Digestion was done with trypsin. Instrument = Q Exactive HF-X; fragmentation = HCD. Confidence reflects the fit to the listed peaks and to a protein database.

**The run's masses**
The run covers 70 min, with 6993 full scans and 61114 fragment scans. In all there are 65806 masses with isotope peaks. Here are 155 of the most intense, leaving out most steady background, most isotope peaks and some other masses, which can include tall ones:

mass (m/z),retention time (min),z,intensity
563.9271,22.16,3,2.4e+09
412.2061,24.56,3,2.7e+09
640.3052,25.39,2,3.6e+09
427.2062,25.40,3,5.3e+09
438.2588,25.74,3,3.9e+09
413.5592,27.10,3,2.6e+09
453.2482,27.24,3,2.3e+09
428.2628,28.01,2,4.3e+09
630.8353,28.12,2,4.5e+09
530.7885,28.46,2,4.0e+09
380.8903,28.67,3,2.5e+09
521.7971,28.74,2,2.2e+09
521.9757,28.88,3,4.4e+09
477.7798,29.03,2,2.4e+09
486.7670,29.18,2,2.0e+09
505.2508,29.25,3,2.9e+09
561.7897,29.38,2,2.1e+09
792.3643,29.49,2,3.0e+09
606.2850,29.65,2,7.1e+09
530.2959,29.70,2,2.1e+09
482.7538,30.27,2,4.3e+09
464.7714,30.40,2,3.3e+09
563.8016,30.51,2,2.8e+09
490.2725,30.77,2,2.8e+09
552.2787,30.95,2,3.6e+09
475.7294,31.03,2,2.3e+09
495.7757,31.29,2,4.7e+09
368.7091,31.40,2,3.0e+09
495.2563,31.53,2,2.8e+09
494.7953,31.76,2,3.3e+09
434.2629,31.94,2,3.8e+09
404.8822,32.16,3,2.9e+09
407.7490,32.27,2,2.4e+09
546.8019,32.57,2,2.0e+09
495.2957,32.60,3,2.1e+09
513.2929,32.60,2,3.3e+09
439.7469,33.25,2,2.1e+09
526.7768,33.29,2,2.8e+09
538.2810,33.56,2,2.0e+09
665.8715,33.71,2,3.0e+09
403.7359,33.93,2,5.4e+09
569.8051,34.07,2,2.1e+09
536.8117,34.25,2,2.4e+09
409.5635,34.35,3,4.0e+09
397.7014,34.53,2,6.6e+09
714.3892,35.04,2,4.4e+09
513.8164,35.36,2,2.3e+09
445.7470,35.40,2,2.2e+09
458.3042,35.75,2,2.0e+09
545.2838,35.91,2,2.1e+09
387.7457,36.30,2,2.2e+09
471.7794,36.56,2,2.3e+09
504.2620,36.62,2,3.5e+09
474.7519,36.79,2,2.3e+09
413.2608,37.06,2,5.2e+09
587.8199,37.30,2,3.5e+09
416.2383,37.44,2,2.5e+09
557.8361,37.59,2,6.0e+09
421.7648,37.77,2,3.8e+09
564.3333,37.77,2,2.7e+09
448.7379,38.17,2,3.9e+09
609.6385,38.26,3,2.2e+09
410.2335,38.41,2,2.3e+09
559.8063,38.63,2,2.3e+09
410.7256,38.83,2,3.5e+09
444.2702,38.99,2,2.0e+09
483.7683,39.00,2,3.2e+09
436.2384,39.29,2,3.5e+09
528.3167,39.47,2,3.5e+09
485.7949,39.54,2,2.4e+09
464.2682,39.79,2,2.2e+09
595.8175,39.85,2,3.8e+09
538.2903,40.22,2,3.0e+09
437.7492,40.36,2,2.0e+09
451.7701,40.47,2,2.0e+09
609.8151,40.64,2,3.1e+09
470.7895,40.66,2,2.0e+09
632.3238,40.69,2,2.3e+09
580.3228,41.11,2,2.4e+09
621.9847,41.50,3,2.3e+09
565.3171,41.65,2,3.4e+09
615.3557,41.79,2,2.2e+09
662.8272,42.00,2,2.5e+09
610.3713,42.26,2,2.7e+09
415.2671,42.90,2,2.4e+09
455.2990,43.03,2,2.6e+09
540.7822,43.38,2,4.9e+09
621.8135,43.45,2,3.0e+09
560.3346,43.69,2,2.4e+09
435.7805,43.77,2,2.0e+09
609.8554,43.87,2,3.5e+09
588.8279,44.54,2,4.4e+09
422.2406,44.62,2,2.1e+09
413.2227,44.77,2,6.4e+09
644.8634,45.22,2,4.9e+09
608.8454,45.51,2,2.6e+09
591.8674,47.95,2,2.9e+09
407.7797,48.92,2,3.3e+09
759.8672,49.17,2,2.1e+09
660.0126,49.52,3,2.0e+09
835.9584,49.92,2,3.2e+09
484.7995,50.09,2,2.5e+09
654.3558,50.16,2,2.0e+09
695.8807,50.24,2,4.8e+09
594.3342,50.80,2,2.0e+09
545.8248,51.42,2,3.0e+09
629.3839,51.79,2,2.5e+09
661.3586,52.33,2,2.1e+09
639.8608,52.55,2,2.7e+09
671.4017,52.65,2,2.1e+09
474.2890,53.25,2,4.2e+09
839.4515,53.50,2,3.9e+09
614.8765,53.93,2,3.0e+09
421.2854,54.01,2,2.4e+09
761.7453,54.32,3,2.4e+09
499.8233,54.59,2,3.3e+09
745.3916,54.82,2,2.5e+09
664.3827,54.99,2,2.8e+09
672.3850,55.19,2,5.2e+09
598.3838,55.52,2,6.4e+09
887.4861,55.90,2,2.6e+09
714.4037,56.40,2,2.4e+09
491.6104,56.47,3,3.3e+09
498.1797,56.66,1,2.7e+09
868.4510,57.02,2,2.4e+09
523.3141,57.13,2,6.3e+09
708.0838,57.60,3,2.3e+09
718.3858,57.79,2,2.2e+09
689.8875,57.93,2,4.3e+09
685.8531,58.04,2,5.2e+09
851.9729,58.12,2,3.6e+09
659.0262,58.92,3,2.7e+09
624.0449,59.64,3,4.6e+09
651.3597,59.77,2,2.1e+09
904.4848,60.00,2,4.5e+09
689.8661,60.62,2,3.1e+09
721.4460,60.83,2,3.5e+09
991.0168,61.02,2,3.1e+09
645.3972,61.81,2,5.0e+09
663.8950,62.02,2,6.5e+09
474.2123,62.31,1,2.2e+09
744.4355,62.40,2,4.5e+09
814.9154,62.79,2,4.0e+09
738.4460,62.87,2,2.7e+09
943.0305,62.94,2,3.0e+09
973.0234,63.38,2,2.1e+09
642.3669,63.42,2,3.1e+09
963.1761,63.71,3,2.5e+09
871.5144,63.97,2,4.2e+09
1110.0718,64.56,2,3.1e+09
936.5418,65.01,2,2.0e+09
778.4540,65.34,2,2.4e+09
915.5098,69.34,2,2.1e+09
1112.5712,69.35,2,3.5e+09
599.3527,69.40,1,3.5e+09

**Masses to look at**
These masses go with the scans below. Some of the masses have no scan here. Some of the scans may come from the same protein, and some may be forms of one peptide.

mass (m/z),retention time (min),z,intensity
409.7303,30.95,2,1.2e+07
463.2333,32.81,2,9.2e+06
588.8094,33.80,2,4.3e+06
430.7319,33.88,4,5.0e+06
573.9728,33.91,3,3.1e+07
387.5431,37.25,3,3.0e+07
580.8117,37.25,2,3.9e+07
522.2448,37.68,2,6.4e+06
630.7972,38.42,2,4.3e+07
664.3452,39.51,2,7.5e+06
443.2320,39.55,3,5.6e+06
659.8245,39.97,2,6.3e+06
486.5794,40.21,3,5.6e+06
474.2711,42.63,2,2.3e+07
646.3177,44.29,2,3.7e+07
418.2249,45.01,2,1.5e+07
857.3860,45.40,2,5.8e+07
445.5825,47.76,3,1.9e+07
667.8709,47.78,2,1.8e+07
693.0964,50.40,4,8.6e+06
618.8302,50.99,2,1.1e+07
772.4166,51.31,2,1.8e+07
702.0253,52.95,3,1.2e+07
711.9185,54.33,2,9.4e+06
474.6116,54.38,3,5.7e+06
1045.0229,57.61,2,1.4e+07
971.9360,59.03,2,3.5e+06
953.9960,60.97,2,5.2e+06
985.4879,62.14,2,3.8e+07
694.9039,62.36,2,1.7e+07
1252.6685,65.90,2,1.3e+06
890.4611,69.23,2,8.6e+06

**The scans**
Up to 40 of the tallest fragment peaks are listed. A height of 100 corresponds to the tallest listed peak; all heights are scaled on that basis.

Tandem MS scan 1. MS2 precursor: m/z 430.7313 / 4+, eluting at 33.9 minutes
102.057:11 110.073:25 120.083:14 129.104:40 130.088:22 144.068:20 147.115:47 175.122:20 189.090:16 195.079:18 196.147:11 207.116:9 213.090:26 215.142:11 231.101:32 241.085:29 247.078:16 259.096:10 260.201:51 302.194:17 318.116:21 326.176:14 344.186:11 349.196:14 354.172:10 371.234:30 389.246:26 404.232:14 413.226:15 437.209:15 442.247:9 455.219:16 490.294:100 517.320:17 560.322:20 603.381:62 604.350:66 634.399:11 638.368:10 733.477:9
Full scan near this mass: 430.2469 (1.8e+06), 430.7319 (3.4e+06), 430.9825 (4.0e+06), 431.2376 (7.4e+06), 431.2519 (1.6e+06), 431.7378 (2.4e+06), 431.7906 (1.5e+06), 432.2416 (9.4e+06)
Peak identities: 175.122 (y1+ +R) | 560.322 (y5+) | 349.196 (y6++ +H) | 442.247 (y8++ +VS) | 189.090 (a2+) | 110.073 (immonium H)
Best hit: DTGDHVLVVSHGNTIR 90%

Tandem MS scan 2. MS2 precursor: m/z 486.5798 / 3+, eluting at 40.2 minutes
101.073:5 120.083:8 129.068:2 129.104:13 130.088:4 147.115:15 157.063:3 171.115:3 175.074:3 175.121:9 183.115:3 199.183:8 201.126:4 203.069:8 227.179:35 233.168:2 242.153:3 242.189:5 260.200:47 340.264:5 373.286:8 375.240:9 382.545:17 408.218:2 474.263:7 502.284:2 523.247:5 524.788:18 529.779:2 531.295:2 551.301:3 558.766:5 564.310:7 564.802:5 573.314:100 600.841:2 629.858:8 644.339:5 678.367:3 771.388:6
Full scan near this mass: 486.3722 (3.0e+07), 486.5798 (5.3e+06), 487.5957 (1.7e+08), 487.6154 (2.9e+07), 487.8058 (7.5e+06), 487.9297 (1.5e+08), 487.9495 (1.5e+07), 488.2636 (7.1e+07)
Peak identities: 175.121 (y1+ +R) | 523.247 (b8++) | 201.126 (a2+) | 120.083 (immonium F)
Best hit: LDTHQFM[+15.9949]RTHR 30% or something unlisted 70%

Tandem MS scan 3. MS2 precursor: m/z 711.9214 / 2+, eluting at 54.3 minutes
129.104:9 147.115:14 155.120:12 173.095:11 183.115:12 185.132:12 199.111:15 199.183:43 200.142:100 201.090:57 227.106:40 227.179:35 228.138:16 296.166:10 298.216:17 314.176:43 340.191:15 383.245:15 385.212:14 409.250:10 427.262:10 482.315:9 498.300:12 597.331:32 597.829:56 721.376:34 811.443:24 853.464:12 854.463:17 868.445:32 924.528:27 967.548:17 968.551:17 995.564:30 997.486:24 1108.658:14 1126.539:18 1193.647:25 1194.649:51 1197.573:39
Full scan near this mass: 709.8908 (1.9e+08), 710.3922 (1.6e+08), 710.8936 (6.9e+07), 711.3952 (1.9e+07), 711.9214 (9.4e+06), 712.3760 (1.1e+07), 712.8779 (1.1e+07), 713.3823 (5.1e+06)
Peak identities: 147.115 (y1+ +K) | 383.245 (y3+ +HV) | 482.315 (y4+ +V) | 811.443 (y7+ +VDD) | 924.528 (y8+ +L) | 995.564 (y9+ +A) | 1108.658 (y10+ +L) | 201.090 (b2+ +EA) | 314.176 (b3+ +I) | 427.262 (b4+ +L) | 498.300 (b5+ +A) | 129.104 (y1-H2O+) | 296.166 (b3-H2O+) | 409.250 (b4-H2O+) | 173.095 (a2+) | 298.216 (int AIL)
Best hit: EAILALVDDVHVK via the M+1 peak 90%

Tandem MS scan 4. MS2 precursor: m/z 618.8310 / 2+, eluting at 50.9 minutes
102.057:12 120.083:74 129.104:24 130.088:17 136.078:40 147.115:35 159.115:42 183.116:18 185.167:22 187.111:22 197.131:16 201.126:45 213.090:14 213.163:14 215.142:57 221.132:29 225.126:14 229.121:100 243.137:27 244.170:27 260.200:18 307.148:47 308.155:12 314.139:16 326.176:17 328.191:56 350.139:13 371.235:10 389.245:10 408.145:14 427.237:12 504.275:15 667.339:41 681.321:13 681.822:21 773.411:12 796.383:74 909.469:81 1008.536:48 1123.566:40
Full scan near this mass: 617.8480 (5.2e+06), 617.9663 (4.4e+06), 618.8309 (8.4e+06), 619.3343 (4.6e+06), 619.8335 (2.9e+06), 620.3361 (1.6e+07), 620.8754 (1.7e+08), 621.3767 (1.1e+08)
Peak identities: 147.115 (y1+ +K) | 260.200 (y2+ +L) | 389.245 (y3+ +E) | 504.275 (y4+ +D) | 667.339 (y5+ +Y) | 796.383 (y6+ +E) | 909.469 (y7+ +L) | 1008.536 (y8+ +V) | 1123.566 (y9+ +D) | 229.121 (b2+ +ID) | 328.191 (b3+ +V) | 129.104 (y1-H2O+) | 130.088 (y1-NH3+) | 371.235 (y3-H2O+) | 201.126 (a2+) | 185.167 (int VL-CO) | 213.163 (int VL) | 215.142 (int LE-CO) | 225.126 (int LE-H2O) | 243.137 (int LE) | 408.145 (int EYD) | 102.057 (immonium E) | 136.078 (immonium Y)
Best hit: IDVLEYDELK 99%

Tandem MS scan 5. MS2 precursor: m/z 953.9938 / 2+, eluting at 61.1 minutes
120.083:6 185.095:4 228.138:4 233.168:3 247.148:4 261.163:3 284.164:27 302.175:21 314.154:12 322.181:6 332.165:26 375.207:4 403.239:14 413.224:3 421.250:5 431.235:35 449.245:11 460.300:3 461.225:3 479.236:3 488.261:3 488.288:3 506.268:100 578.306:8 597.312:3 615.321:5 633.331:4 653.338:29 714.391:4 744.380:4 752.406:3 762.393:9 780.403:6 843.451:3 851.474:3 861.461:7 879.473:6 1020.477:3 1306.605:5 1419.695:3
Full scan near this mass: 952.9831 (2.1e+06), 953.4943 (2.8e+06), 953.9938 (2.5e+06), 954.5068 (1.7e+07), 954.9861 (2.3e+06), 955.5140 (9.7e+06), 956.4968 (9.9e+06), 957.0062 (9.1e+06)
Peak identities: 1020.477 (y8+) | 1306.605 (y11+ +NTA) | 1419.695 (y12+ +L) | 228.138 (b3+ +GGI) | 375.207 (b4+ +F) | 488.288 (b5+ +L) | 460.300 (a5+) | 120.083 (immonium F)
Best hit: GGIFLLNTAWDDEQLSK 90%

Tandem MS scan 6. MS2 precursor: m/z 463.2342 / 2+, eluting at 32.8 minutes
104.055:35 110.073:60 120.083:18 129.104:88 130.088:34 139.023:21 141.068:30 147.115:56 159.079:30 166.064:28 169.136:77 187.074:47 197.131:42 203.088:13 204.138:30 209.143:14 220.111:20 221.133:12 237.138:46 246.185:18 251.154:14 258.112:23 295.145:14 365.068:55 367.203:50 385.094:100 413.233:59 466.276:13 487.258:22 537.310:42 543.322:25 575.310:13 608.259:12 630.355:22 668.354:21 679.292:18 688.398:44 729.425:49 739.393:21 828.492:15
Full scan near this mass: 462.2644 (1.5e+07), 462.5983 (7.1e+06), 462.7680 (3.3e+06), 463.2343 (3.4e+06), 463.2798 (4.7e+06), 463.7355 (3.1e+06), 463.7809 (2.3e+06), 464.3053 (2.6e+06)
Peak identities: 147.115 (y1+ +K) | 204.138 (y2+ +G) | 367.203 (y3+ +Y) | 466.276 (y4+ +V) | 537.310 (y5+ +A) | 668.354 (y6+ +M) | 739.393 (y7+ +A) | 187.074 (b2+ +AD) | 258.112 (b3+ +A) | 129.104 (y1-H2O+) | 130.088 (y1-NH3+) | 159.079 (a2+) | 104.055 (immonium M)
Best hit: ADAMAVYGK 99%

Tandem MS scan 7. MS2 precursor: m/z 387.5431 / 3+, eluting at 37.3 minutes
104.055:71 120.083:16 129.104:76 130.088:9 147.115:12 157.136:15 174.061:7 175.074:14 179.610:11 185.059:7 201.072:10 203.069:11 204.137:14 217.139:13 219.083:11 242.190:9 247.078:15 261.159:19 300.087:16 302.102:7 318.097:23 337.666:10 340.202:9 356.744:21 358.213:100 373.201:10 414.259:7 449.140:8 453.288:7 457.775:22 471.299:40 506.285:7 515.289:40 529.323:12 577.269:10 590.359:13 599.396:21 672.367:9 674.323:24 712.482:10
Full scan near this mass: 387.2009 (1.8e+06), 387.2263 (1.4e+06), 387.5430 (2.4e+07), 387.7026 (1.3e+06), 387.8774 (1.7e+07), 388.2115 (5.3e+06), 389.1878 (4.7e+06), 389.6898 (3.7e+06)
Peak identities: 147.115 (y1+ +K) | 204.137 (y2+ +G) | 261.159 (y3+ +G) | 358.213 (y4+ +P) | 179.610 (y4++) | 471.299 (y5+ +L) | 599.396 (y6+ +K) | 712.482 (y7+ +L) | 356.744 (y7++) | 414.259 (y8++ +D) | 457.775 (y9++ +S) | 515.289 (y10++ +D) | 247.078 (b2+ +MD) | 449.140 (b4+ +SD) | 129.104 (y1-H2O+) | 130.088 (y1-NH3+) | 340.202 (y4-H2O+) | 506.285 (y10-H2O++) | 219.083 (a2+) | 175.074 (int DS-CO) | 185.059 (int DS-H2O) | 203.069 (int DS) | 242.190 (int LK) | 300.087 (int DSD-H2O) | 318.097 (int DSD) | 104.055 (immonium M)
Best hit: MDSDLKLPGGK 99%

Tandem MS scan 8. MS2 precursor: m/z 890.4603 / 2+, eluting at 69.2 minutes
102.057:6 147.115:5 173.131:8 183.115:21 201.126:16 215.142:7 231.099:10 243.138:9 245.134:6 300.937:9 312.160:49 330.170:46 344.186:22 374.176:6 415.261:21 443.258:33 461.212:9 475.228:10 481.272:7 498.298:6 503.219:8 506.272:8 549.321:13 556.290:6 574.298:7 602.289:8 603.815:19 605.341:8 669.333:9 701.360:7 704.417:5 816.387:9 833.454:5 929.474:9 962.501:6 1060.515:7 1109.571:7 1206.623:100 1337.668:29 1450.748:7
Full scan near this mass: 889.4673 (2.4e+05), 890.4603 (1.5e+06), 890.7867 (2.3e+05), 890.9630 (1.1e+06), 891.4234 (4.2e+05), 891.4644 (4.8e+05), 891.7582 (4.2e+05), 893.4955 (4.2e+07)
Peak identities: 147.115 (y1+ +K) | 506.272 (y4+ +DLM) | 605.341 (y5+ +V) | 704.417 (y6+ +V) | 833.454 (y7+ +E) | 962.501 (y8+ +E) | 1109.571 (y9+ +F) | 1206.623 (y10+ +P) | 603.815 (y10++) | 1337.668 (y11+ +M) | 669.333 (y11++) | 1450.748 (y12+ +I) | 201.126 (b2+ +VT) | 330.170 (b3+ +E) | 443.258 (b4+ +I) | 574.298 (b5+ +M) | 183.115 (b2-H2O+) | 312.160 (b3-H2O+) | 556.290 (b5-H2O+) | 173.131 (a2+) | 415.261 (a4+) | 215.142 (int EI-CO) | 231.099 (int TE) | 243.138 (int EI) | 245.134 (int IM) | 344.186 (int TEI) | 374.176 (int EIM) | 475.228 (int TEIM) | 503.219 (int PFEE) | 602.289 (int PFEEV) | 701.360 (int PFEEVV) | 102.057 (immonium E)
Best hit: VTEIMPFEEVVDLMK 99%

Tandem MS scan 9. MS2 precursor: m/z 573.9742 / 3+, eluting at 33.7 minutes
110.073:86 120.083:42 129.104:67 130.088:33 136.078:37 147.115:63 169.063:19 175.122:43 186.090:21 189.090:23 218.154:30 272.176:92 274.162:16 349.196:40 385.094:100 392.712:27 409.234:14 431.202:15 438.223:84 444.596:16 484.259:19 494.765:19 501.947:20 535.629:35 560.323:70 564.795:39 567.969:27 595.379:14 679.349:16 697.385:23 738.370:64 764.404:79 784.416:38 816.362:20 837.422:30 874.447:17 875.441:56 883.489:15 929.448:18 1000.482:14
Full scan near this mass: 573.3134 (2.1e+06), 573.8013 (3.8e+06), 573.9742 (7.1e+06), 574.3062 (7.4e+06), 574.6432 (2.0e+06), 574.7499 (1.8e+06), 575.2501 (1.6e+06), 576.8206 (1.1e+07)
Same neutral mass as scan 1, at another charge and at about the same time. Shared peaks include scan 1's y1+, y5+ and y6++.
Peak identities: 175.122 (y1+ +R) | 560.323 (y5+) | 697.385 (y6+ +H) | 349.196 (y6++) | 784.416 (y7+ +S) | 392.712 (y7++) | 883.489 (y8+ +V) | 501.947 (y14+++) | 535.629 (y15+++ +T) | 837.422 (b8+) | 189.090 (a2+) | 567.969 (p-H2O+++) | 110.073 (immonium H)
Best hit: DTGDHVLVVSHGNTIR 90%
Likely also present: GTIHYDELAK/2 at m/z 573.80, with 147.115 (y1+) | 218.154 (y2+) | 816.362 (b7+) | 875.441 (y7+) | 929.448 (b8+) | 1000.482 (b9+)

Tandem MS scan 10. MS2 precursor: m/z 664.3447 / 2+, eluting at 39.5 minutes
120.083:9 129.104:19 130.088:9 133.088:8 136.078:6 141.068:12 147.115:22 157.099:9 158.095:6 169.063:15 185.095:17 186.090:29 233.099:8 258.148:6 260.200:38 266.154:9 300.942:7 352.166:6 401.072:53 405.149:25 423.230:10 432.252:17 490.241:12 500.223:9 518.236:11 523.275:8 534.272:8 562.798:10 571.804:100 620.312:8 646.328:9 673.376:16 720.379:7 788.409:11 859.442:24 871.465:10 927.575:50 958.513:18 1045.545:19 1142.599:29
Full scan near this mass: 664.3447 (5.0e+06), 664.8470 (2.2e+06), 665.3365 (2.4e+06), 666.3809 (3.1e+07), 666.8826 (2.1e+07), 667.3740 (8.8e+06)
Peak identities: 147.115 (y1+ +K) | 423.230 (y3+ +FE) | 673.376 (y5+ +HL) | 788.409 (y6+ +D) | 859.442 (y7+ +A) | 958.513 (y8+ +V) | 1045.545 (y9+ +S) | 523.275 (y9++) | 1142.599 (y10+ +P) | 571.804 (y10++) | 186.090 (b2+ +AN) | 129.104 (y1-H2O+) | 130.088 (y1-NH3+) | 258.148 (y2-H2O+) | 562.798 (y10-H2O++) | 620.312 (y11-NH3++) | 169.063 (b2-NH3+) | 352.166 (b4-H2O+) | 158.095 (a2+) | 157.099 (int PS-CO) | 185.095 (int PS) | 120.083 (immonium F)
Best hit: ANPSVADHLFEK 99%

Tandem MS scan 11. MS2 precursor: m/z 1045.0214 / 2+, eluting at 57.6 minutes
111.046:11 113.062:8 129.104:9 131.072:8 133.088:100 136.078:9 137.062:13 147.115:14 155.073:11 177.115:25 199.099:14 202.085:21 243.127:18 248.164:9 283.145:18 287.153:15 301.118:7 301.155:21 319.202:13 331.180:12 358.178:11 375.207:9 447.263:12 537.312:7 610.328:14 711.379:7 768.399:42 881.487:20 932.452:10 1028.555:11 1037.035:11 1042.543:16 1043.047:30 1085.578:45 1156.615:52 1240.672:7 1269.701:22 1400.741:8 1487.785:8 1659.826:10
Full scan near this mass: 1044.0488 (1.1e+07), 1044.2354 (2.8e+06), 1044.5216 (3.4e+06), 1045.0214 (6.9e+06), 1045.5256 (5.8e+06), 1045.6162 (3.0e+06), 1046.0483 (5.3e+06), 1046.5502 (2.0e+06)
Peak identities: 147.115 (y1+ +K) | 248.164 (y2+ +T) | 319.202 (y3+ +A) | 447.263 (y4+ +Q) | 610.328 (y5+ +Y) | 711.379 (y6+ +T) | 768.399 (y7+ +G) | 881.487 (y8+ +I) | 1028.555 (y9+ +F) | 1085.578 (y10+ +G) | 1156.615 (y11+ +A) | 1269.701 (y12+ +I) | 1400.741 (y13+ +M) | 1487.785 (y14+ +S) | 1659.826 (y16+ +GD) | 202.085 (b2+ +NS) | 301.155 (b3+ +V) | 358.178 (b4+ +G) | 129.104 (y1-H2O+) | 283.145 (b3-H2O+) | 301.118 (int GAGD) | 375.207 (int GFIG) | 136.078 (immonium Y)
Best hit: NSVGAGDSMIAGFIGTYQATK via the M+1 peak 99%

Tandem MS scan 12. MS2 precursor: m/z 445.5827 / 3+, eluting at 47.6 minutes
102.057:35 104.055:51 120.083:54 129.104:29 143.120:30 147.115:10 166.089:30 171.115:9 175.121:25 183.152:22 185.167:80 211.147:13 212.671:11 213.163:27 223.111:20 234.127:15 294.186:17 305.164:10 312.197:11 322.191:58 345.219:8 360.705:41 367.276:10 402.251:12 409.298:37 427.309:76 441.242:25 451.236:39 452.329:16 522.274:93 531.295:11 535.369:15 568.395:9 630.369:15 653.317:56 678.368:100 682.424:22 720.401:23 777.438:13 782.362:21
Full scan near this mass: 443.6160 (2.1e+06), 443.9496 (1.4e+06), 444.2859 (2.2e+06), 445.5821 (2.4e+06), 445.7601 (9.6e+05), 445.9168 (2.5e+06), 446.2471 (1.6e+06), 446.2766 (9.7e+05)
Peak identities: 175.121 (y1+ +R) | 322.191 (y2+ +F) | 451.236 (y3+ +E) | 522.274 (y4+ +A) | 653.317 (y5+ +M) | 782.362 (y6+ +E) | 452.329 (b4+) | 682.424 (b6+ +TE) | 305.164 (y2-NH3+) | 535.369 (b5-H2O+) | 294.186 (int PIT-H2O) | 312.197 (int PIT) | 441.242 (int PITE) | 102.057 (immonium E) | 104.055 (immonium M) | 120.083 (immonium F)
Best hit: KLPITEMAEFR 99%

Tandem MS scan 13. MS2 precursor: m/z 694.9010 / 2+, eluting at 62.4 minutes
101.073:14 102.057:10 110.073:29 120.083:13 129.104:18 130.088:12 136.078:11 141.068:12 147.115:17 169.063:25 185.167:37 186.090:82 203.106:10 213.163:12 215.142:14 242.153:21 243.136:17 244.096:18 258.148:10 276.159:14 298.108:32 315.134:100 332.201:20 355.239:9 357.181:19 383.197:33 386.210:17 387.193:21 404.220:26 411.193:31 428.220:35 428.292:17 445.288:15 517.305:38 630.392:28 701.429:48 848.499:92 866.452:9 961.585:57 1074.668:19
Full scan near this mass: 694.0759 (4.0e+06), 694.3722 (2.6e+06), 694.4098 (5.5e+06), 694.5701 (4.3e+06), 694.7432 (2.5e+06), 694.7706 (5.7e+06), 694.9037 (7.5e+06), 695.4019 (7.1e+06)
Peak identities: 147.115 (y1+ +K) | 276.159 (y2+ +E) | 404.220 (y3+ +Q) | 517.305 (y4+ +L) | 630.392 (y5+ +L) | 701.429 (y6+ +A) | 848.499 (y7+ +F) | 961.585 (y8+ +L) | 1074.668 (y9+ +L) | 186.090 (b2+ +AN) | 315.134 (b3+ +E) | 428.220 (b4+ +L) | 129.104 (y1-H2O+) | 130.088 (y1-NH3+) | 258.148 (y2-H2O+) | 386.210 (y3-H2O+) | 387.193 (y3-NH3+) | 169.063 (b2-NH3+) | 298.108 (b3-NH3+) | 411.193 (b4-NH3+) | 215.142 (int EL-CO) | 242.153 (int LQ) | 243.136 (int EL) | 244.096 (int NE) | 332.201 (int LFA) | 355.239 (int LLQ) | 357.181 (int NEL) | 445.288 (int LLFA) | 101.073 (immonium Q) | 102.057 (immonium E) | 120.083 (immonium F)
Best hit: ANELLFALLQEK 99%

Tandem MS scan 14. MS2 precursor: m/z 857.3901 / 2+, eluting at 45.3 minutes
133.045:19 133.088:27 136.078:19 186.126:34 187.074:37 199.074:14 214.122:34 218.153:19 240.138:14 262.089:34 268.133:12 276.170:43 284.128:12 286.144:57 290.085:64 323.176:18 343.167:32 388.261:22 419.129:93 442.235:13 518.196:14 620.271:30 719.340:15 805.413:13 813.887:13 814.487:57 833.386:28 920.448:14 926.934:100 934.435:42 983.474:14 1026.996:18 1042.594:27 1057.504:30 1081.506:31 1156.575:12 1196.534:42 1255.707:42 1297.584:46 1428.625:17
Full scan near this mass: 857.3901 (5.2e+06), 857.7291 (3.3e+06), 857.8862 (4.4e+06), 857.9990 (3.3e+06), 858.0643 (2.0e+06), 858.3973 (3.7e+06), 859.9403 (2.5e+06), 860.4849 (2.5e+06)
Peak identities: 276.170 (y2+ +TR) | 620.271 (y5+ +NDD) | 719.340 (y6+ +V) | 833.386 (y7+ +N) | 934.435 (y8+ +T) | 1081.506 (y9+ +F) | 1196.534 (y10+ +D) | 1297.584 (y11+ +T) | 1428.625 (y12+ +M) | 187.074 (b2+ +EG) | 286.144 (b3+ +V) | 268.133 (b3-H2O+)
Best hit: EGVMTDFTNVNDDTR 90%

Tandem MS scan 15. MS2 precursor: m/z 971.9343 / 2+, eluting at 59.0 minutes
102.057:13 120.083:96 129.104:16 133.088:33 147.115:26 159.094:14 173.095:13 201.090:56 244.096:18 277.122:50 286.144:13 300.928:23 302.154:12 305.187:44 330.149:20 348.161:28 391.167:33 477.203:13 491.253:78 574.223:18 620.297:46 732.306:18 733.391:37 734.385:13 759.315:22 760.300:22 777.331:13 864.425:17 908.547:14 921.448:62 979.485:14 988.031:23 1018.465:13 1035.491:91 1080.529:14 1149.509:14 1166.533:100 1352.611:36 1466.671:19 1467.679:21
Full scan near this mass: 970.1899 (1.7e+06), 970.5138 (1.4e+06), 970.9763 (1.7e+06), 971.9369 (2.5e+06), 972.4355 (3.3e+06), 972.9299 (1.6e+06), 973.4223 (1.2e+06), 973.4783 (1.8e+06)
Peak identities: 147.115 (y1+ +K) | 305.187 (y3+ +GT) | 491.253 (y5+ +GE) | 620.297 (y6+ +E) | 864.425 (y8+ +ML) | 921.448 (y9+ +G) | 1035.491 (y10+ +N) | 1166.533 (y11+ +M) | 1352.611 (y12+ +W) | 1466.671 (y13+ +N) | 201.090 (b2+ +EA) | 348.161 (b3+ +F) | 477.203 (b4+ +E) | 777.331 (b6+ +NW) | 129.104 (y1-H2O+) | 1018.465 (y10-NH3+) | 1149.509 (y11-NH3+) | 330.149 (b3-H2O+) | 574.223 (b5-NH3+) | 759.315 (b6-H2O+) | 760.300 (b6-NH3+) | 102.057 (a1+) | 173.095 (a2+) | 244.096 (int EN) | 277.122 (int FE) | 391.167 (int FEN) | 120.083 (immonium F) | 159.094 (immonium W) | 1467.679 (y13+ isotope)
Best hit: EAFENWMNGMLEGEGTK 99%

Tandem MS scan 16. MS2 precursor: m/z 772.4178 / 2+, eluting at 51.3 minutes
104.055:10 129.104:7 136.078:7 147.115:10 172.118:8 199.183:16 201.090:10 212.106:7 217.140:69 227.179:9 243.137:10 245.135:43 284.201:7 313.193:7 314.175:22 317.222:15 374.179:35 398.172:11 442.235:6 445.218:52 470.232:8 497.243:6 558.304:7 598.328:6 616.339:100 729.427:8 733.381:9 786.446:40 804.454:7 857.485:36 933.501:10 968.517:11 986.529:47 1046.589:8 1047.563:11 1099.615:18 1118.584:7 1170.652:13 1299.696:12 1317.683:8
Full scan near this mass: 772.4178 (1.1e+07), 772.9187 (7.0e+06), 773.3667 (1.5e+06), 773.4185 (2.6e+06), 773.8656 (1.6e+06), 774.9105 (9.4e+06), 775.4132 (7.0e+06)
Peak identities: 147.115 (y1+ +K) | 317.222 (y3+ +GL) | 616.339 (y6+ +PSD) | 729.427 (y7+ +I) | 786.446 (y8+ +G) | 857.485 (y9+ +A) | 986.529 (y10+ +E) | 1099.615 (y11+ +I) | 1170.652 (y12+ +A) | 1299.696 (y13+ +E) | 245.135 (b2+ +MI) | 374.179 (b3+ +E) | 445.218 (b4+ +A) | 558.304 (b5+ +I) | 129.104 (y1-H2O+) | 598.328 (y6-H2O+) | 968.517 (y10-H2O+) | 217.140 (a2+) | 201.090 (int EA) | 243.137 (int IE) | 314.175 (int IEA) | 470.232 (int PSDGL) | 104.055 (immonium M)
Best hit: MIEAIEAGIPSDGLK 99%

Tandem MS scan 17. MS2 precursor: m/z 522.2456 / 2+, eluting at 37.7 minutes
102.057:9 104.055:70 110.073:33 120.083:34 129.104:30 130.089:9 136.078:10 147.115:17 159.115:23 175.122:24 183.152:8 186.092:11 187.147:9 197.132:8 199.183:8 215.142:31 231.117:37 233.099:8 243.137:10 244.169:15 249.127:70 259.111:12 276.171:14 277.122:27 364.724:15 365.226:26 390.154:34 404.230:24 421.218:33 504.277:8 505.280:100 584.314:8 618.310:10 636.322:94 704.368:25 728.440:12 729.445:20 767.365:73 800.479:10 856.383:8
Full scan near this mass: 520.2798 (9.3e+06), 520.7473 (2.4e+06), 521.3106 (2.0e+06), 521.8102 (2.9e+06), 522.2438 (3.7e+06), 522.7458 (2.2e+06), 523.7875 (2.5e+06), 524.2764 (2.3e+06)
Peak identities: 175.122 (y1+ +R) | 276.171 (y2+ +T) | 404.230 (y3+ +Q) | 505.280 (y4+ +T) | 636.322 (y5+ +M) | 767.365 (y6+ +M) | 277.122 (b2+ +EF) | 618.310 (y5-H2O+) | 259.111 (b2-H2O+) | 390.154 (b3-H2O+) | 102.057 (a1+) | 249.127 (a2+) | 233.099 (int MT) | 104.055 (immonium M) | 120.083 (immonium F)
Best hit: EFMMTQTR 99%

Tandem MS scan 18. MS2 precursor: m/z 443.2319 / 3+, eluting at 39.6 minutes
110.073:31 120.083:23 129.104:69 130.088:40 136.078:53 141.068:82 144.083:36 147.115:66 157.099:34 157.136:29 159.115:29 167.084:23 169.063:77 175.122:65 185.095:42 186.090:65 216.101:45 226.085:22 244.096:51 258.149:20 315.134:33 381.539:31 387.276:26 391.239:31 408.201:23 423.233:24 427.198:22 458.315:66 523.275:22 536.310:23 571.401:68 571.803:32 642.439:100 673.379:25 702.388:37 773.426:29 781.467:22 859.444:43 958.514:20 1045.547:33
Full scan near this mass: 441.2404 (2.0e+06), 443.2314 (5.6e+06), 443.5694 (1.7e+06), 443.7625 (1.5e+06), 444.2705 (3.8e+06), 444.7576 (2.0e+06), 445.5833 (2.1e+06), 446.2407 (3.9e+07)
Same neutral mass as scan 10, at another charge and at about the same time. The peaks in common include that scan's y1+, y3+, y5+, y7+, y8+, y9+, y9++ and y10++.
Peak identities: 147.115 (y1+ +K) | 423.233 (y3+ +FE) | 536.310 (y4+ +L) | 673.379 (y5+ +H) | 859.444 (y7+ +AD) | 958.514 (y8+ +V) | 1045.547 (y9+ +S) | 523.275 (y9++) | 571.803 (y10++ +P) | 381.539 (y10+++) | 186.090 (b2+ +AN) | 129.104 (y1-H2O+) | 130.088 (y1-NH3+) | 258.149 (y2-H2O+) | 169.063 (b2-NH3+) | 110.073 (immonium H) | 120.083 (immonium F)
Best hit: ANPSVADHLFEK 99%
Likely also present: NEALAVIR/2 at m/z 443.27, with 175.122 (y1+) | 244.096 (b2+) | 315.134 (b3+) | 387.276 (y3+) | 458.315 (y4+) | 571.401 (y5+) | 642.439 (y6+)

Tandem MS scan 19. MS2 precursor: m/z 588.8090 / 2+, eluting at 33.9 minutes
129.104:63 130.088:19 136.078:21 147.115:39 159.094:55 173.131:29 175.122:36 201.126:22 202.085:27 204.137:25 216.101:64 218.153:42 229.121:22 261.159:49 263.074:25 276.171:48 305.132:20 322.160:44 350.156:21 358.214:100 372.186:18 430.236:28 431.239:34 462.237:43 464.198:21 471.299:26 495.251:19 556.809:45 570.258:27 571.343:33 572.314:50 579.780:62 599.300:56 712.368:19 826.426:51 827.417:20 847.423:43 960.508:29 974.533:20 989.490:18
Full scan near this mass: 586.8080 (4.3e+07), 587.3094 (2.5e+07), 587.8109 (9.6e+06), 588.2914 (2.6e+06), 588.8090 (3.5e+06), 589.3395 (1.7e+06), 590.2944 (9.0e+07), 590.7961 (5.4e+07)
Relative to scan 7, this peptide measures about 16.00 Da heavier. Recurring here: scan 7's y1+, y2+, y3+, y4+ and y5+. Moved by the same mass: that scan's b2+ to 263.074.
Peak identities: 147.115 (y1+ +K) | 204.137 (y2+ +G) | 261.159 (y3+ +G) | 358.214 (y4+ +P) | 471.299 (y5+ +L) | 263.074 (b2+ +M[+15.9949]D) | 129.104 (y1-H2O+) | 130.088 (y1-NH3+) | 556.809 (p-CH4SO++)
Best hit: M[+15.9949]DSDLKLPGGK 99%

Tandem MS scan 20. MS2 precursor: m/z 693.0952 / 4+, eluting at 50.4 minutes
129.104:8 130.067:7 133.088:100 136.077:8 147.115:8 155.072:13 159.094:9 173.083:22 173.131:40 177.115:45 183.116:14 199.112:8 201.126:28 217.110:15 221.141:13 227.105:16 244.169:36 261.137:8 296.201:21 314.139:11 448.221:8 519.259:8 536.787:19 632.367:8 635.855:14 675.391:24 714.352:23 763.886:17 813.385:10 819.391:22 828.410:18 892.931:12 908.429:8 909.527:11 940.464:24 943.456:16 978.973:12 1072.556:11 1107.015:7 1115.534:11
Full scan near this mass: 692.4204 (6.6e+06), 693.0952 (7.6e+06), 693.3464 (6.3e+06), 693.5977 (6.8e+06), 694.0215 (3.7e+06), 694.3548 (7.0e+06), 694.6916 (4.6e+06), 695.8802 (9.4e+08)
Peak identities: 147.115 (y1+ +K) | 244.169 (y2+ +P) | 714.352 (y12++) | 763.886 (y13++ +V) | 828.410 (y14++ +E) | 892.931 (y15++ +E) | 943.456 (y16++ +T) | 978.973 (y17++ +A) | 1115.534 (y19++ +SW) | 819.391 (y21+++ +PE) | 201.126 (b2+ +VT) | 129.104 (y1-H2O+) | 1107.015 (y19-NH3++) | 183.116 (b2-H2O+) | 296.201 (b3-H2O+) | 173.131 (a2+) | 199.112 (int PE-CO) | 227.105 (int PE) | 314.139 (int PES) | 159.094 (immonium W)
Best hit: VTIPESWATEEVSEEERDTSHLPK 90%

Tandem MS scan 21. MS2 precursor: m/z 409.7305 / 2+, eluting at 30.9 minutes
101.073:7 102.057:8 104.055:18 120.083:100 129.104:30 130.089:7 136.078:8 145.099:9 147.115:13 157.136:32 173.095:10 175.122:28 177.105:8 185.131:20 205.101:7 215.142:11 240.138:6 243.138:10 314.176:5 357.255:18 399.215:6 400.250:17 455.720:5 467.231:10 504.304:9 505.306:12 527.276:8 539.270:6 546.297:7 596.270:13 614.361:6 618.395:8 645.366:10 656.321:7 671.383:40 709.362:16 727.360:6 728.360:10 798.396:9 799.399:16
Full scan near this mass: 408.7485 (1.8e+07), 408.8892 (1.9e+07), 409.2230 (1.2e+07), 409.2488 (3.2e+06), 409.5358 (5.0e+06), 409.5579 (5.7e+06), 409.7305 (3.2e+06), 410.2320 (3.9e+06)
Peak identities: 147.115 (y1+ +K) | 357.255 (y3+ +PI) | 614.361 (y5+ +QE) | 671.383 (y6+ +G) | 205.101 (b2+ +FG) | 129.104 (y1-H2O+) | 130.089 (y1-NH3+) | 177.105 (a2+) | 101.073 (immonium Q) | 102.057 (immonium E) | 120.083 (immonium F)
Best hit: FGQEPIK 98%
Likely also present: IALEAAEQSHR/3 at m/z 408.89, with 175.122 (y1+) | 185.131 (b2+) | 399.215 (y3+) | 527.276 (y4+) | 656.321 (y5+) | 727.360 (y6+) | 798.396 (y7+)

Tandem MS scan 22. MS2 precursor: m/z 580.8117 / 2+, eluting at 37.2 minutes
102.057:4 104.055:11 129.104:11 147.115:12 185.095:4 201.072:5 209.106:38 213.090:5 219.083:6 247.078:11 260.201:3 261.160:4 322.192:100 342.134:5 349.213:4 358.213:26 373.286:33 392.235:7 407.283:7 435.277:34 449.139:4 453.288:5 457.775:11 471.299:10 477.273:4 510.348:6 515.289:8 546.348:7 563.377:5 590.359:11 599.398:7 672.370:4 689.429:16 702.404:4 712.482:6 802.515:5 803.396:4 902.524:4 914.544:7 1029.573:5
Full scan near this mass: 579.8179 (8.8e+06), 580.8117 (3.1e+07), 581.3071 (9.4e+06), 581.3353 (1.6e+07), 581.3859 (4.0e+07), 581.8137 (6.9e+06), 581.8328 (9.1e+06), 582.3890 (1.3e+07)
Same neutral mass as scan 7, in a different charge state and at about the same time. The peaks in common include that scan's y1+, y3+, y4+, y5+, y6+, y7+, y9++ and y10++.
Peak identities: 147.115 (y1+ +K) | 261.160 (y3+ +GG) | 358.213 (y4+ +P) | 471.299 (y5+ +L) | 599.398 (y6+ +K) | 712.482 (y7+ +L) | 914.544 (y9+ +SD) | 457.775 (y9++) | 1029.573 (y10+ +D) | 515.289 (y10++) | 247.078 (b2+ +MD) | 449.139 (b4+ +SD) | 129.104 (y1-H2O+) | 219.083 (a2+) | 104.055 (immonium M)
Best hit: MDSDLKLPGGK 99%
Likely also present: ETEIVIQTTK/2 at m/z 581.33, with 349.213 (y3+) | 477.273 (y4+) | 590.359 (y5+) | 689.429 (y6+) | 802.515 (y7+)

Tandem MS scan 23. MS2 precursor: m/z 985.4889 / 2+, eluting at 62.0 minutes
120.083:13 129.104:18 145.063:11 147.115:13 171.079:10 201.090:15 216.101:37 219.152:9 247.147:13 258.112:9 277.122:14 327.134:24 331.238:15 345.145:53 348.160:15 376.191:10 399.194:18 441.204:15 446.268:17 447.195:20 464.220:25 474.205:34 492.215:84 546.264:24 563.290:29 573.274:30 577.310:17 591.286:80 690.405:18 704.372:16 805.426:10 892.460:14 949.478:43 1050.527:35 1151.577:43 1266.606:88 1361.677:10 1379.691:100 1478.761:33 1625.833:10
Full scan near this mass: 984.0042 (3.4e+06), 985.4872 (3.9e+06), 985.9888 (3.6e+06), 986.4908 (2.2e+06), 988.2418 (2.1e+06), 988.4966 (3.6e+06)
Peak identities: 147.115 (y1+ +K) | 331.238 (y3+ +AL) | 446.268 (y4+ +D) | 577.310 (y5+ +M) | 805.426 (y7+ +DL) | 892.460 (y8+ +S) | 949.478 (y9+ +G) | 1050.527 (y10+ +T) | 1151.577 (y11+ +T) | 1266.606 (y12+ +D) | 1379.691 (y13+ +I) | 1478.761 (y14+ +V) | 1625.833 (y15+ +F) | 145.063 (b2+ +SG) | 216.101 (b3+ +A) | 345.145 (b4+ +E) | 492.215 (b5+ +F) | 591.286 (b6+ +V) | 704.372 (b7+ +I) | 129.104 (y1-H2O+) | 1361.677 (y13-H2O+) | 327.134 (b4-H2O+) | 474.205 (b5-H2O+) | 573.274 (b6-H2O+) | 464.220 (a5+) | 563.290 (a6+) | 201.090 (int AE) | 219.152 (int FV-CO) | 247.147 (int FV) | 258.112 (int GAE) | 277.122 (int EF) | 348.160 (int AEF) | 376.191 (int EFV) | 447.195 (int SDLM) | 120.083 (immonium F)
Best hit: SGAEFVIDTTGSDLMDALK 99%

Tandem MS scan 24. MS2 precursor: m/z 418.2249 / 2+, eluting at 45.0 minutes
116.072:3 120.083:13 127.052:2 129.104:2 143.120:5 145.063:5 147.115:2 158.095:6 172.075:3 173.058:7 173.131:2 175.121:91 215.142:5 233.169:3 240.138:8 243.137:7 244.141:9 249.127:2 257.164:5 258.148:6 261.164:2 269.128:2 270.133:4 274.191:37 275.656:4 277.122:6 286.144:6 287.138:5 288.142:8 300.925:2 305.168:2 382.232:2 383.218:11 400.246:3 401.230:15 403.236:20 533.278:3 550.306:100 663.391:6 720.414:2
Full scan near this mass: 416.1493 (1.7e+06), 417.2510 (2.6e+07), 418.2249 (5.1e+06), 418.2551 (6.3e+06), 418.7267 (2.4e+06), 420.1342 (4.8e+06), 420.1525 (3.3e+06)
Peak identities: 175.121 (y1+ +R) | 274.191 (y2+ +V) | 403.236 (y3+ +E) | 550.306 (y4+ +F) | 275.656 (y4++) | 663.391 (y5+ +I) | 720.414 (y6+ +G) | 173.058 (b2+ +DG) | 286.144 (b3+ +I) | 158.095 (y1-NH3+) | 257.164 (y2-NH3+) | 533.278 (y4-NH3+) | 145.063 (a2+) | 258.148 (a3+) | 233.169 (int IF-CO) | 249.127 (int FE-CO) | 261.164 (int IF) | 277.122 (int FE) | 120.083 (immonium F)
Best hit: DGIFEVR 99%

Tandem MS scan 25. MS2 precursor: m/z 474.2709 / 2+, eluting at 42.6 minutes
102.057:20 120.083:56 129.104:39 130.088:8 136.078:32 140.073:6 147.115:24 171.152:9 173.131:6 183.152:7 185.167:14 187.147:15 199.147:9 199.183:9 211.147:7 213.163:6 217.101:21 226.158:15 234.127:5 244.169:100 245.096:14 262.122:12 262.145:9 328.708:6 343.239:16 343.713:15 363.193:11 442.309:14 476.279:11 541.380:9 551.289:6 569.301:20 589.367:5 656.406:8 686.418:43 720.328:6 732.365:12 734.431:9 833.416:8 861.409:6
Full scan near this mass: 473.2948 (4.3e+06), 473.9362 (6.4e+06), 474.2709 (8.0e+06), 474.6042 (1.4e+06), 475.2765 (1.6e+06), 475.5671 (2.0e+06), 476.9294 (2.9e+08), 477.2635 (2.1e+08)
Peak identities: 147.115 (y1+ +K) | 363.193 (y3+ +SE) | 476.279 (y4+ +L) | 589.367 (y5+ +L) | 686.418 (y6+ +P) | 343.713 (y6++) | 262.122 (b2+ +FN) | 129.104 (y1-H2O+) | 130.088 (y1-NH3+) | 245.096 (b2-NH3+) | 234.127 (a2+) | 102.057 (immonium E) | 120.083 (immonium F)
Best hit: FNPLLSEK 99%

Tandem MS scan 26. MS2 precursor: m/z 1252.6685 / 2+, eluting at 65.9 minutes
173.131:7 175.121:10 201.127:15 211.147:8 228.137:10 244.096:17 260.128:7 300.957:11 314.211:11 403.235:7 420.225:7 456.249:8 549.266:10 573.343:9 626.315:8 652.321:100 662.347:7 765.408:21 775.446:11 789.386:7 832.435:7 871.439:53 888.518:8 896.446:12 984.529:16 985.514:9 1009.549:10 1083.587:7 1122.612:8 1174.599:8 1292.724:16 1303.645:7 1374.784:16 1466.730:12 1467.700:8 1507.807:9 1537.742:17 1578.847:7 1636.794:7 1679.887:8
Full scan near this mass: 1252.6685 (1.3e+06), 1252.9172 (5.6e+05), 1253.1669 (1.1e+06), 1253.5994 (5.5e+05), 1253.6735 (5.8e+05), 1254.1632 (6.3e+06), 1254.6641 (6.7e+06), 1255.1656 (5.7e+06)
Peak identities: 652.321 (y5+) | 765.408 (y6+ +I) | 896.446 (y7+ +M) | 1009.549 (y8+ +L) | 1122.612 (y9+ +L) | 1292.724 (y11+ +GL) | 1507.807 (y13+ +SQ) | 1578.847 (y14+ +A) | 1679.887 (y15+ +T) | 260.128 (b3+ +TGT) | 662.347 (b7+) | 456.249 (b5-H2O+)
Best hit: TGTLTSTYTASQGLLLMIPNMYK 90%

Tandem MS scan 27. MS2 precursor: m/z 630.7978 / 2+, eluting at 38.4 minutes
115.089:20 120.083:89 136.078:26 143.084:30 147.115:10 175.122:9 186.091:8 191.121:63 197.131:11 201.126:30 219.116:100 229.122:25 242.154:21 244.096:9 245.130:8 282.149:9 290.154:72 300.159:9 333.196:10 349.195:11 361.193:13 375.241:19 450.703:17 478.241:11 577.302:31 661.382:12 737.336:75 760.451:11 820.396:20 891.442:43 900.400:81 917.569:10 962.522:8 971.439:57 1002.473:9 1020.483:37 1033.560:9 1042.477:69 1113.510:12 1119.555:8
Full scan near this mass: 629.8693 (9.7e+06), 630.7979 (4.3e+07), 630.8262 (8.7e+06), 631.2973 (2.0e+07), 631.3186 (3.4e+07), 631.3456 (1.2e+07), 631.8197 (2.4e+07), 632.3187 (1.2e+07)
Peak identities: 175.122 (y1+ +R) | 375.241 (y3+ +LS) | 577.302 (y5+ +SD) | 737.336 (y6+ +C[+57.0215]) | 900.400 (y7+ +Y) | 450.703 (y7++) | 971.439 (y8+ +A) | 1042.477 (y9+ +A) | 1113.510 (y10+ +A) | 219.116 (b2+ +FA) | 290.154 (b3+ +A) | 361.193 (b4+ +A) | 245.130 (y2-NH3+) | 191.121 (a2+) | 333.196 (a4+) | 201.126 (int LS) | 229.122 (int DL) | 120.083 (immonium F) | 136.078 (immonium Y)
Best hit: FAAAYC[+57.0215]SDLSR 99%
Likely also present: AAVEANDIEAMK/2 at m/z 631.32, with 143.084 (b2+) | 147.115 (y1+) | 242.154 (b3+) | 349.195 (y3+) | 478.241 (y4+) | 820.396 (y7+) | 891.442 (y8+) | 1020.483 (y9+) | 1119.555 (y10+)

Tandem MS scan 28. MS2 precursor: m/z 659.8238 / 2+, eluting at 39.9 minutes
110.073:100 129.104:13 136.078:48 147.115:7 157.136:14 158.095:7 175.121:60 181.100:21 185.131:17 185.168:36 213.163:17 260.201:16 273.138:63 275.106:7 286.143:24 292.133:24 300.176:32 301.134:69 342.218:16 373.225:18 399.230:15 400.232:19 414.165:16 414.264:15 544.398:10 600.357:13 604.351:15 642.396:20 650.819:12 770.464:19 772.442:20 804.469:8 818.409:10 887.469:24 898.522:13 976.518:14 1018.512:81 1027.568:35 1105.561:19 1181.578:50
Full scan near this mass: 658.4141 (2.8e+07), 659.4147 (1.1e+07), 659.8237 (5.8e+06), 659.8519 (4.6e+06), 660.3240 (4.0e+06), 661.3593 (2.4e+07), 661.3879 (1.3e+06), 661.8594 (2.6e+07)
Peak identities: 175.121 (y1+ +R) | 772.442 (y6+) | 887.469 (y7+ +D) | 1018.512 (y8+ +M) | 1181.578 (y9+ +Y) | 301.134 (b2+ +HY) | 158.095 (y1-NH3+) | 414.165 (b3-H2O+) | 273.138 (a2+) | 650.819 (p-H2O++) | 110.073 (immonium H) | 136.078 (immonium Y)
Best hit: HYMDEINQLR 99%
Likely also present: YQEQGINLPTR/2 at m/z 659.85, with 292.133 (b2+) | 373.225 (y3+) | 600.357 (y5+) | 770.464 (y7+) | 898.522 (y8+) | 1027.568 (y9+)

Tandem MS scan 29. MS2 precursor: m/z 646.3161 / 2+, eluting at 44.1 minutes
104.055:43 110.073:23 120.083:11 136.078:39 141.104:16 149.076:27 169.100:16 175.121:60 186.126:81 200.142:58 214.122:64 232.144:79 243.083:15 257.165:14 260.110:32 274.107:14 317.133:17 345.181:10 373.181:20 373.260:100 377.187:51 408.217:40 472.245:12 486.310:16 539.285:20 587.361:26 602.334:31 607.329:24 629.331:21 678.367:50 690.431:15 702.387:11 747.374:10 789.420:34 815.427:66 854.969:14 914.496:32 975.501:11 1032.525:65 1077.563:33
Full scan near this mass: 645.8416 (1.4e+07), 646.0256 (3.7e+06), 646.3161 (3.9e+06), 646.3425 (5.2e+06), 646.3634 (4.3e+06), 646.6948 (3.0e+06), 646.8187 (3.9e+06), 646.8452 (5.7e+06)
Peak identities: 175.121 (y1+ +R) | 486.310 (y4+ +PLT) | 587.361 (y5+ +T) | 702.387 (y6+ +D) | 789.420 (y7+ +S) | 975.501 (y8+ +W) | 1032.525 (y9+ +G) | 260.110 (b2+ +MQ) | 317.133 (b3+ +G) | 243.083 (b2-NH3+) | 104.055 (immonium M)
Best hit: MQGWSDTPLTR 99%
Likely also present: NVYVHAFLDGR/2 at m/z 645.84, with 214.122 (b2+) | 232.144 (y2+) | 377.187 (b3+) | 607.329 (y5+) | 678.367 (y6+) | 815.427 (y7+) | 914.496 (y8+) | 1077.563 (y9+)

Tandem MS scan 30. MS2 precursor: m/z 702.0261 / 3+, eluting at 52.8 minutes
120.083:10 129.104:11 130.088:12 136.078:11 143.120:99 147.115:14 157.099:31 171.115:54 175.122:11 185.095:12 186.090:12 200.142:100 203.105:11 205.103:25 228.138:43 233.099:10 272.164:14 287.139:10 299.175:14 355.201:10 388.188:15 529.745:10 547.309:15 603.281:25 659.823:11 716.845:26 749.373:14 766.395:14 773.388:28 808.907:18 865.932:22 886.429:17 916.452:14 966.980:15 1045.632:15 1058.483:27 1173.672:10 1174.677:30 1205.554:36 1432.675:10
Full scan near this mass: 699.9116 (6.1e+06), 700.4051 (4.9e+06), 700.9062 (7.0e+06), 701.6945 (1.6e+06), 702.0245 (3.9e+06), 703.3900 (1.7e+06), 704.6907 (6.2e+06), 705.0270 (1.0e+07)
Peak identities: 175.122 (y1+ +R) | 547.309 (y5+) | 749.373 (y7+ +SD) | 886.429 (y8+ +H) | 1058.483 (y10+ +GD) | 529.745 (y10++) | 1205.554 (y11+ +F) | 603.281 (y11++) | 659.823 (y12++ +I) | 1432.675 (y13+ +N) | 716.845 (y13++) | 773.388 (y14++ +L) | 808.907 (y15++ +A) | 865.932 (y16++ +N) | 916.452 (y17++ +T) | 966.980 (y18++ +T) | 171.115 (b2+ +AV) | 272.164 (b3+ +T) | 355.201 (b4-H2O+) | 143.120 (a2+) | 185.095 (int TT-H2O) | 186.090 (int NA) | 200.142 (int LN-CO) | 203.105 (int TT) | 228.138 (int LN) | 287.139 (int TNA) | 299.175 (int NAL) | 388.188 (int TTNA) | 120.083 (immonium F)
Best hit: AVTTNALNIFGDHSDVMAAR via the M+1 peak 99%

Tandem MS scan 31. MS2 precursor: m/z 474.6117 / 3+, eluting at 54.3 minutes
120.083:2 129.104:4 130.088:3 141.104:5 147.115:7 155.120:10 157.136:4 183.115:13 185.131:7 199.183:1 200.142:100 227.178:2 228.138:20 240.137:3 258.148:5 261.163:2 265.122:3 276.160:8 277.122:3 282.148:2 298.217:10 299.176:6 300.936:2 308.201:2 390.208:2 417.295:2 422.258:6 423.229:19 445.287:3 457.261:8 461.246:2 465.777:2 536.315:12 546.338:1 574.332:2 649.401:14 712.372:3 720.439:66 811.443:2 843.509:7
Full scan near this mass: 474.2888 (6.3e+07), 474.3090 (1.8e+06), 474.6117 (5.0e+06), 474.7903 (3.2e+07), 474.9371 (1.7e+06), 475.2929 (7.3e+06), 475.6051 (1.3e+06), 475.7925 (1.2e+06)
Peak identities: 147.115 (y1+ +K) | 299.176 (y5++) | 712.372 (y6+ +D) | 811.443 (y7+ +V) | 130.088 (y1-NH3+)
Best hit: EAILALVDDVHVK 75% or something unlisted 25%

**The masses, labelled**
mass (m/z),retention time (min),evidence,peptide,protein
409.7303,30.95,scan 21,FGQEPIK,nifJ
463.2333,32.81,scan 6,ADAMAVYGK,nifJ
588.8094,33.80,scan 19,M[+15.9949]DSDLKLPGGK,pfkB
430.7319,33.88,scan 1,DTGDHVLVVSHGNTIR,Histidine phosphatase family protein (A0A2R7ZZ04)
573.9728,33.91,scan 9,DTGDHVLVVSHGNTIR,Histidine phosphatase family protein (A0A2R7ZZ04)
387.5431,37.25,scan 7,MDSDLKLPGGK,pfkB
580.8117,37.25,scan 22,MDSDLKLPGGK,pfkB
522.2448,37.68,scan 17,EFMMTQTR,nifJ
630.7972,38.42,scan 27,FAAAYC[+57.0215]SDLSR,Histidine phosphatase family protein (A0A2R7ZZ04)
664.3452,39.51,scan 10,ANPSVADHLFEK,nifJ
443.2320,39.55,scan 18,ANPSVADHLFEK,nifJ
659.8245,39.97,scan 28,HYMDEINQLR,nifJ
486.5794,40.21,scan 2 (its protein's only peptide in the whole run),LDTHQFM[+15.9949]RTHR (only a guess),"lytT, if the peptide is right (rests on one peptide)"
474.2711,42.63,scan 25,FNPLLSEK,nifJ
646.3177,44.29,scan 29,MQGWSDTPLTR,Histidine phosphatase family protein (A0A2R7ZZ04)
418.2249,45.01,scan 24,DGIFEVR,Histidine phosphatase family protein (A0A2R7ZZ04)
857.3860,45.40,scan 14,EGVMTDFTNVNDDTR,pfkB
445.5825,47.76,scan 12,KLPITEMAEFR,Histidine phosphatase family protein (A0A2R7ZZ04)
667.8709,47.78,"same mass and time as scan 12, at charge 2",KLPITEMAEFR,Histidine phosphatase family protein (A0A2R7ZZ04)
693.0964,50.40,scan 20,VTIPESWATEEVSEEERDTSHLPK,a variant or close relative of nifJ
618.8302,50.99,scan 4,IDVLEYDELK,nifJ
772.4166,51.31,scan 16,MIEAIEAGIPSDGLK,nifJ
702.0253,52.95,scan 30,AVTTNALNIFGDHSDVMAAR via the M+1 peak,nifJ
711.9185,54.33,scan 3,EAILALVDDVHVK via the M+1 peak,pfkB
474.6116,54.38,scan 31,EAILALVDDVHVK (uncertain),"pfkB, if the peptide is right"
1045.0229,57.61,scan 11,NSVGAGDSMIAGFIGTYQATK via the M+1 peak,pfkB
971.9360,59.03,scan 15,EAFENWMNGMLEGEGTK,nifJ
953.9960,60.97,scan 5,GGIFLLNTAWDDEQLSK,nifJ
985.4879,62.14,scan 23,SGAEFVIDTTGSDLMDALK,pfkB
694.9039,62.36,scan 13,ANELLFALLQEK,nifJ
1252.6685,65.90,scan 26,TGTLTSTYTASQGLLLMIPNMYK,nifJ
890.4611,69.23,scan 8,VTEIMPFEEVVDLMK,nifJ (or a close relative)

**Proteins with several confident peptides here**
- Scans 1, 9, 12, 24, 27 and 29: 5 peptides of Histidine phosphatase family protein (CKN69_00770, A0A2R7ZZ04). These scans cover residues 23-40, 51-61, 78-88 and 164-179 of its 222 residues.
- Scans 3, 7, 11, 14, 19, 22 and 23: 5 peptides of Tagatose-6-phosphate kinase (pfkB, A0A7Z8CY49). These scans cover residues 28-38, 74-88, 154-172, 243-263 and 289-301 of its 304 residues. Scan 31 may belong here too.
- Scans 4, 5, 6, 8, 10, 13, 15, 16, 17, 18, 20, 21, 25, 26, 28 and 30: 15 peptides of Pyruvate:ferredoxin (Flavodoxin) oxidoreductase (nifJ, A0AAW8R9F2) or of its close relatives.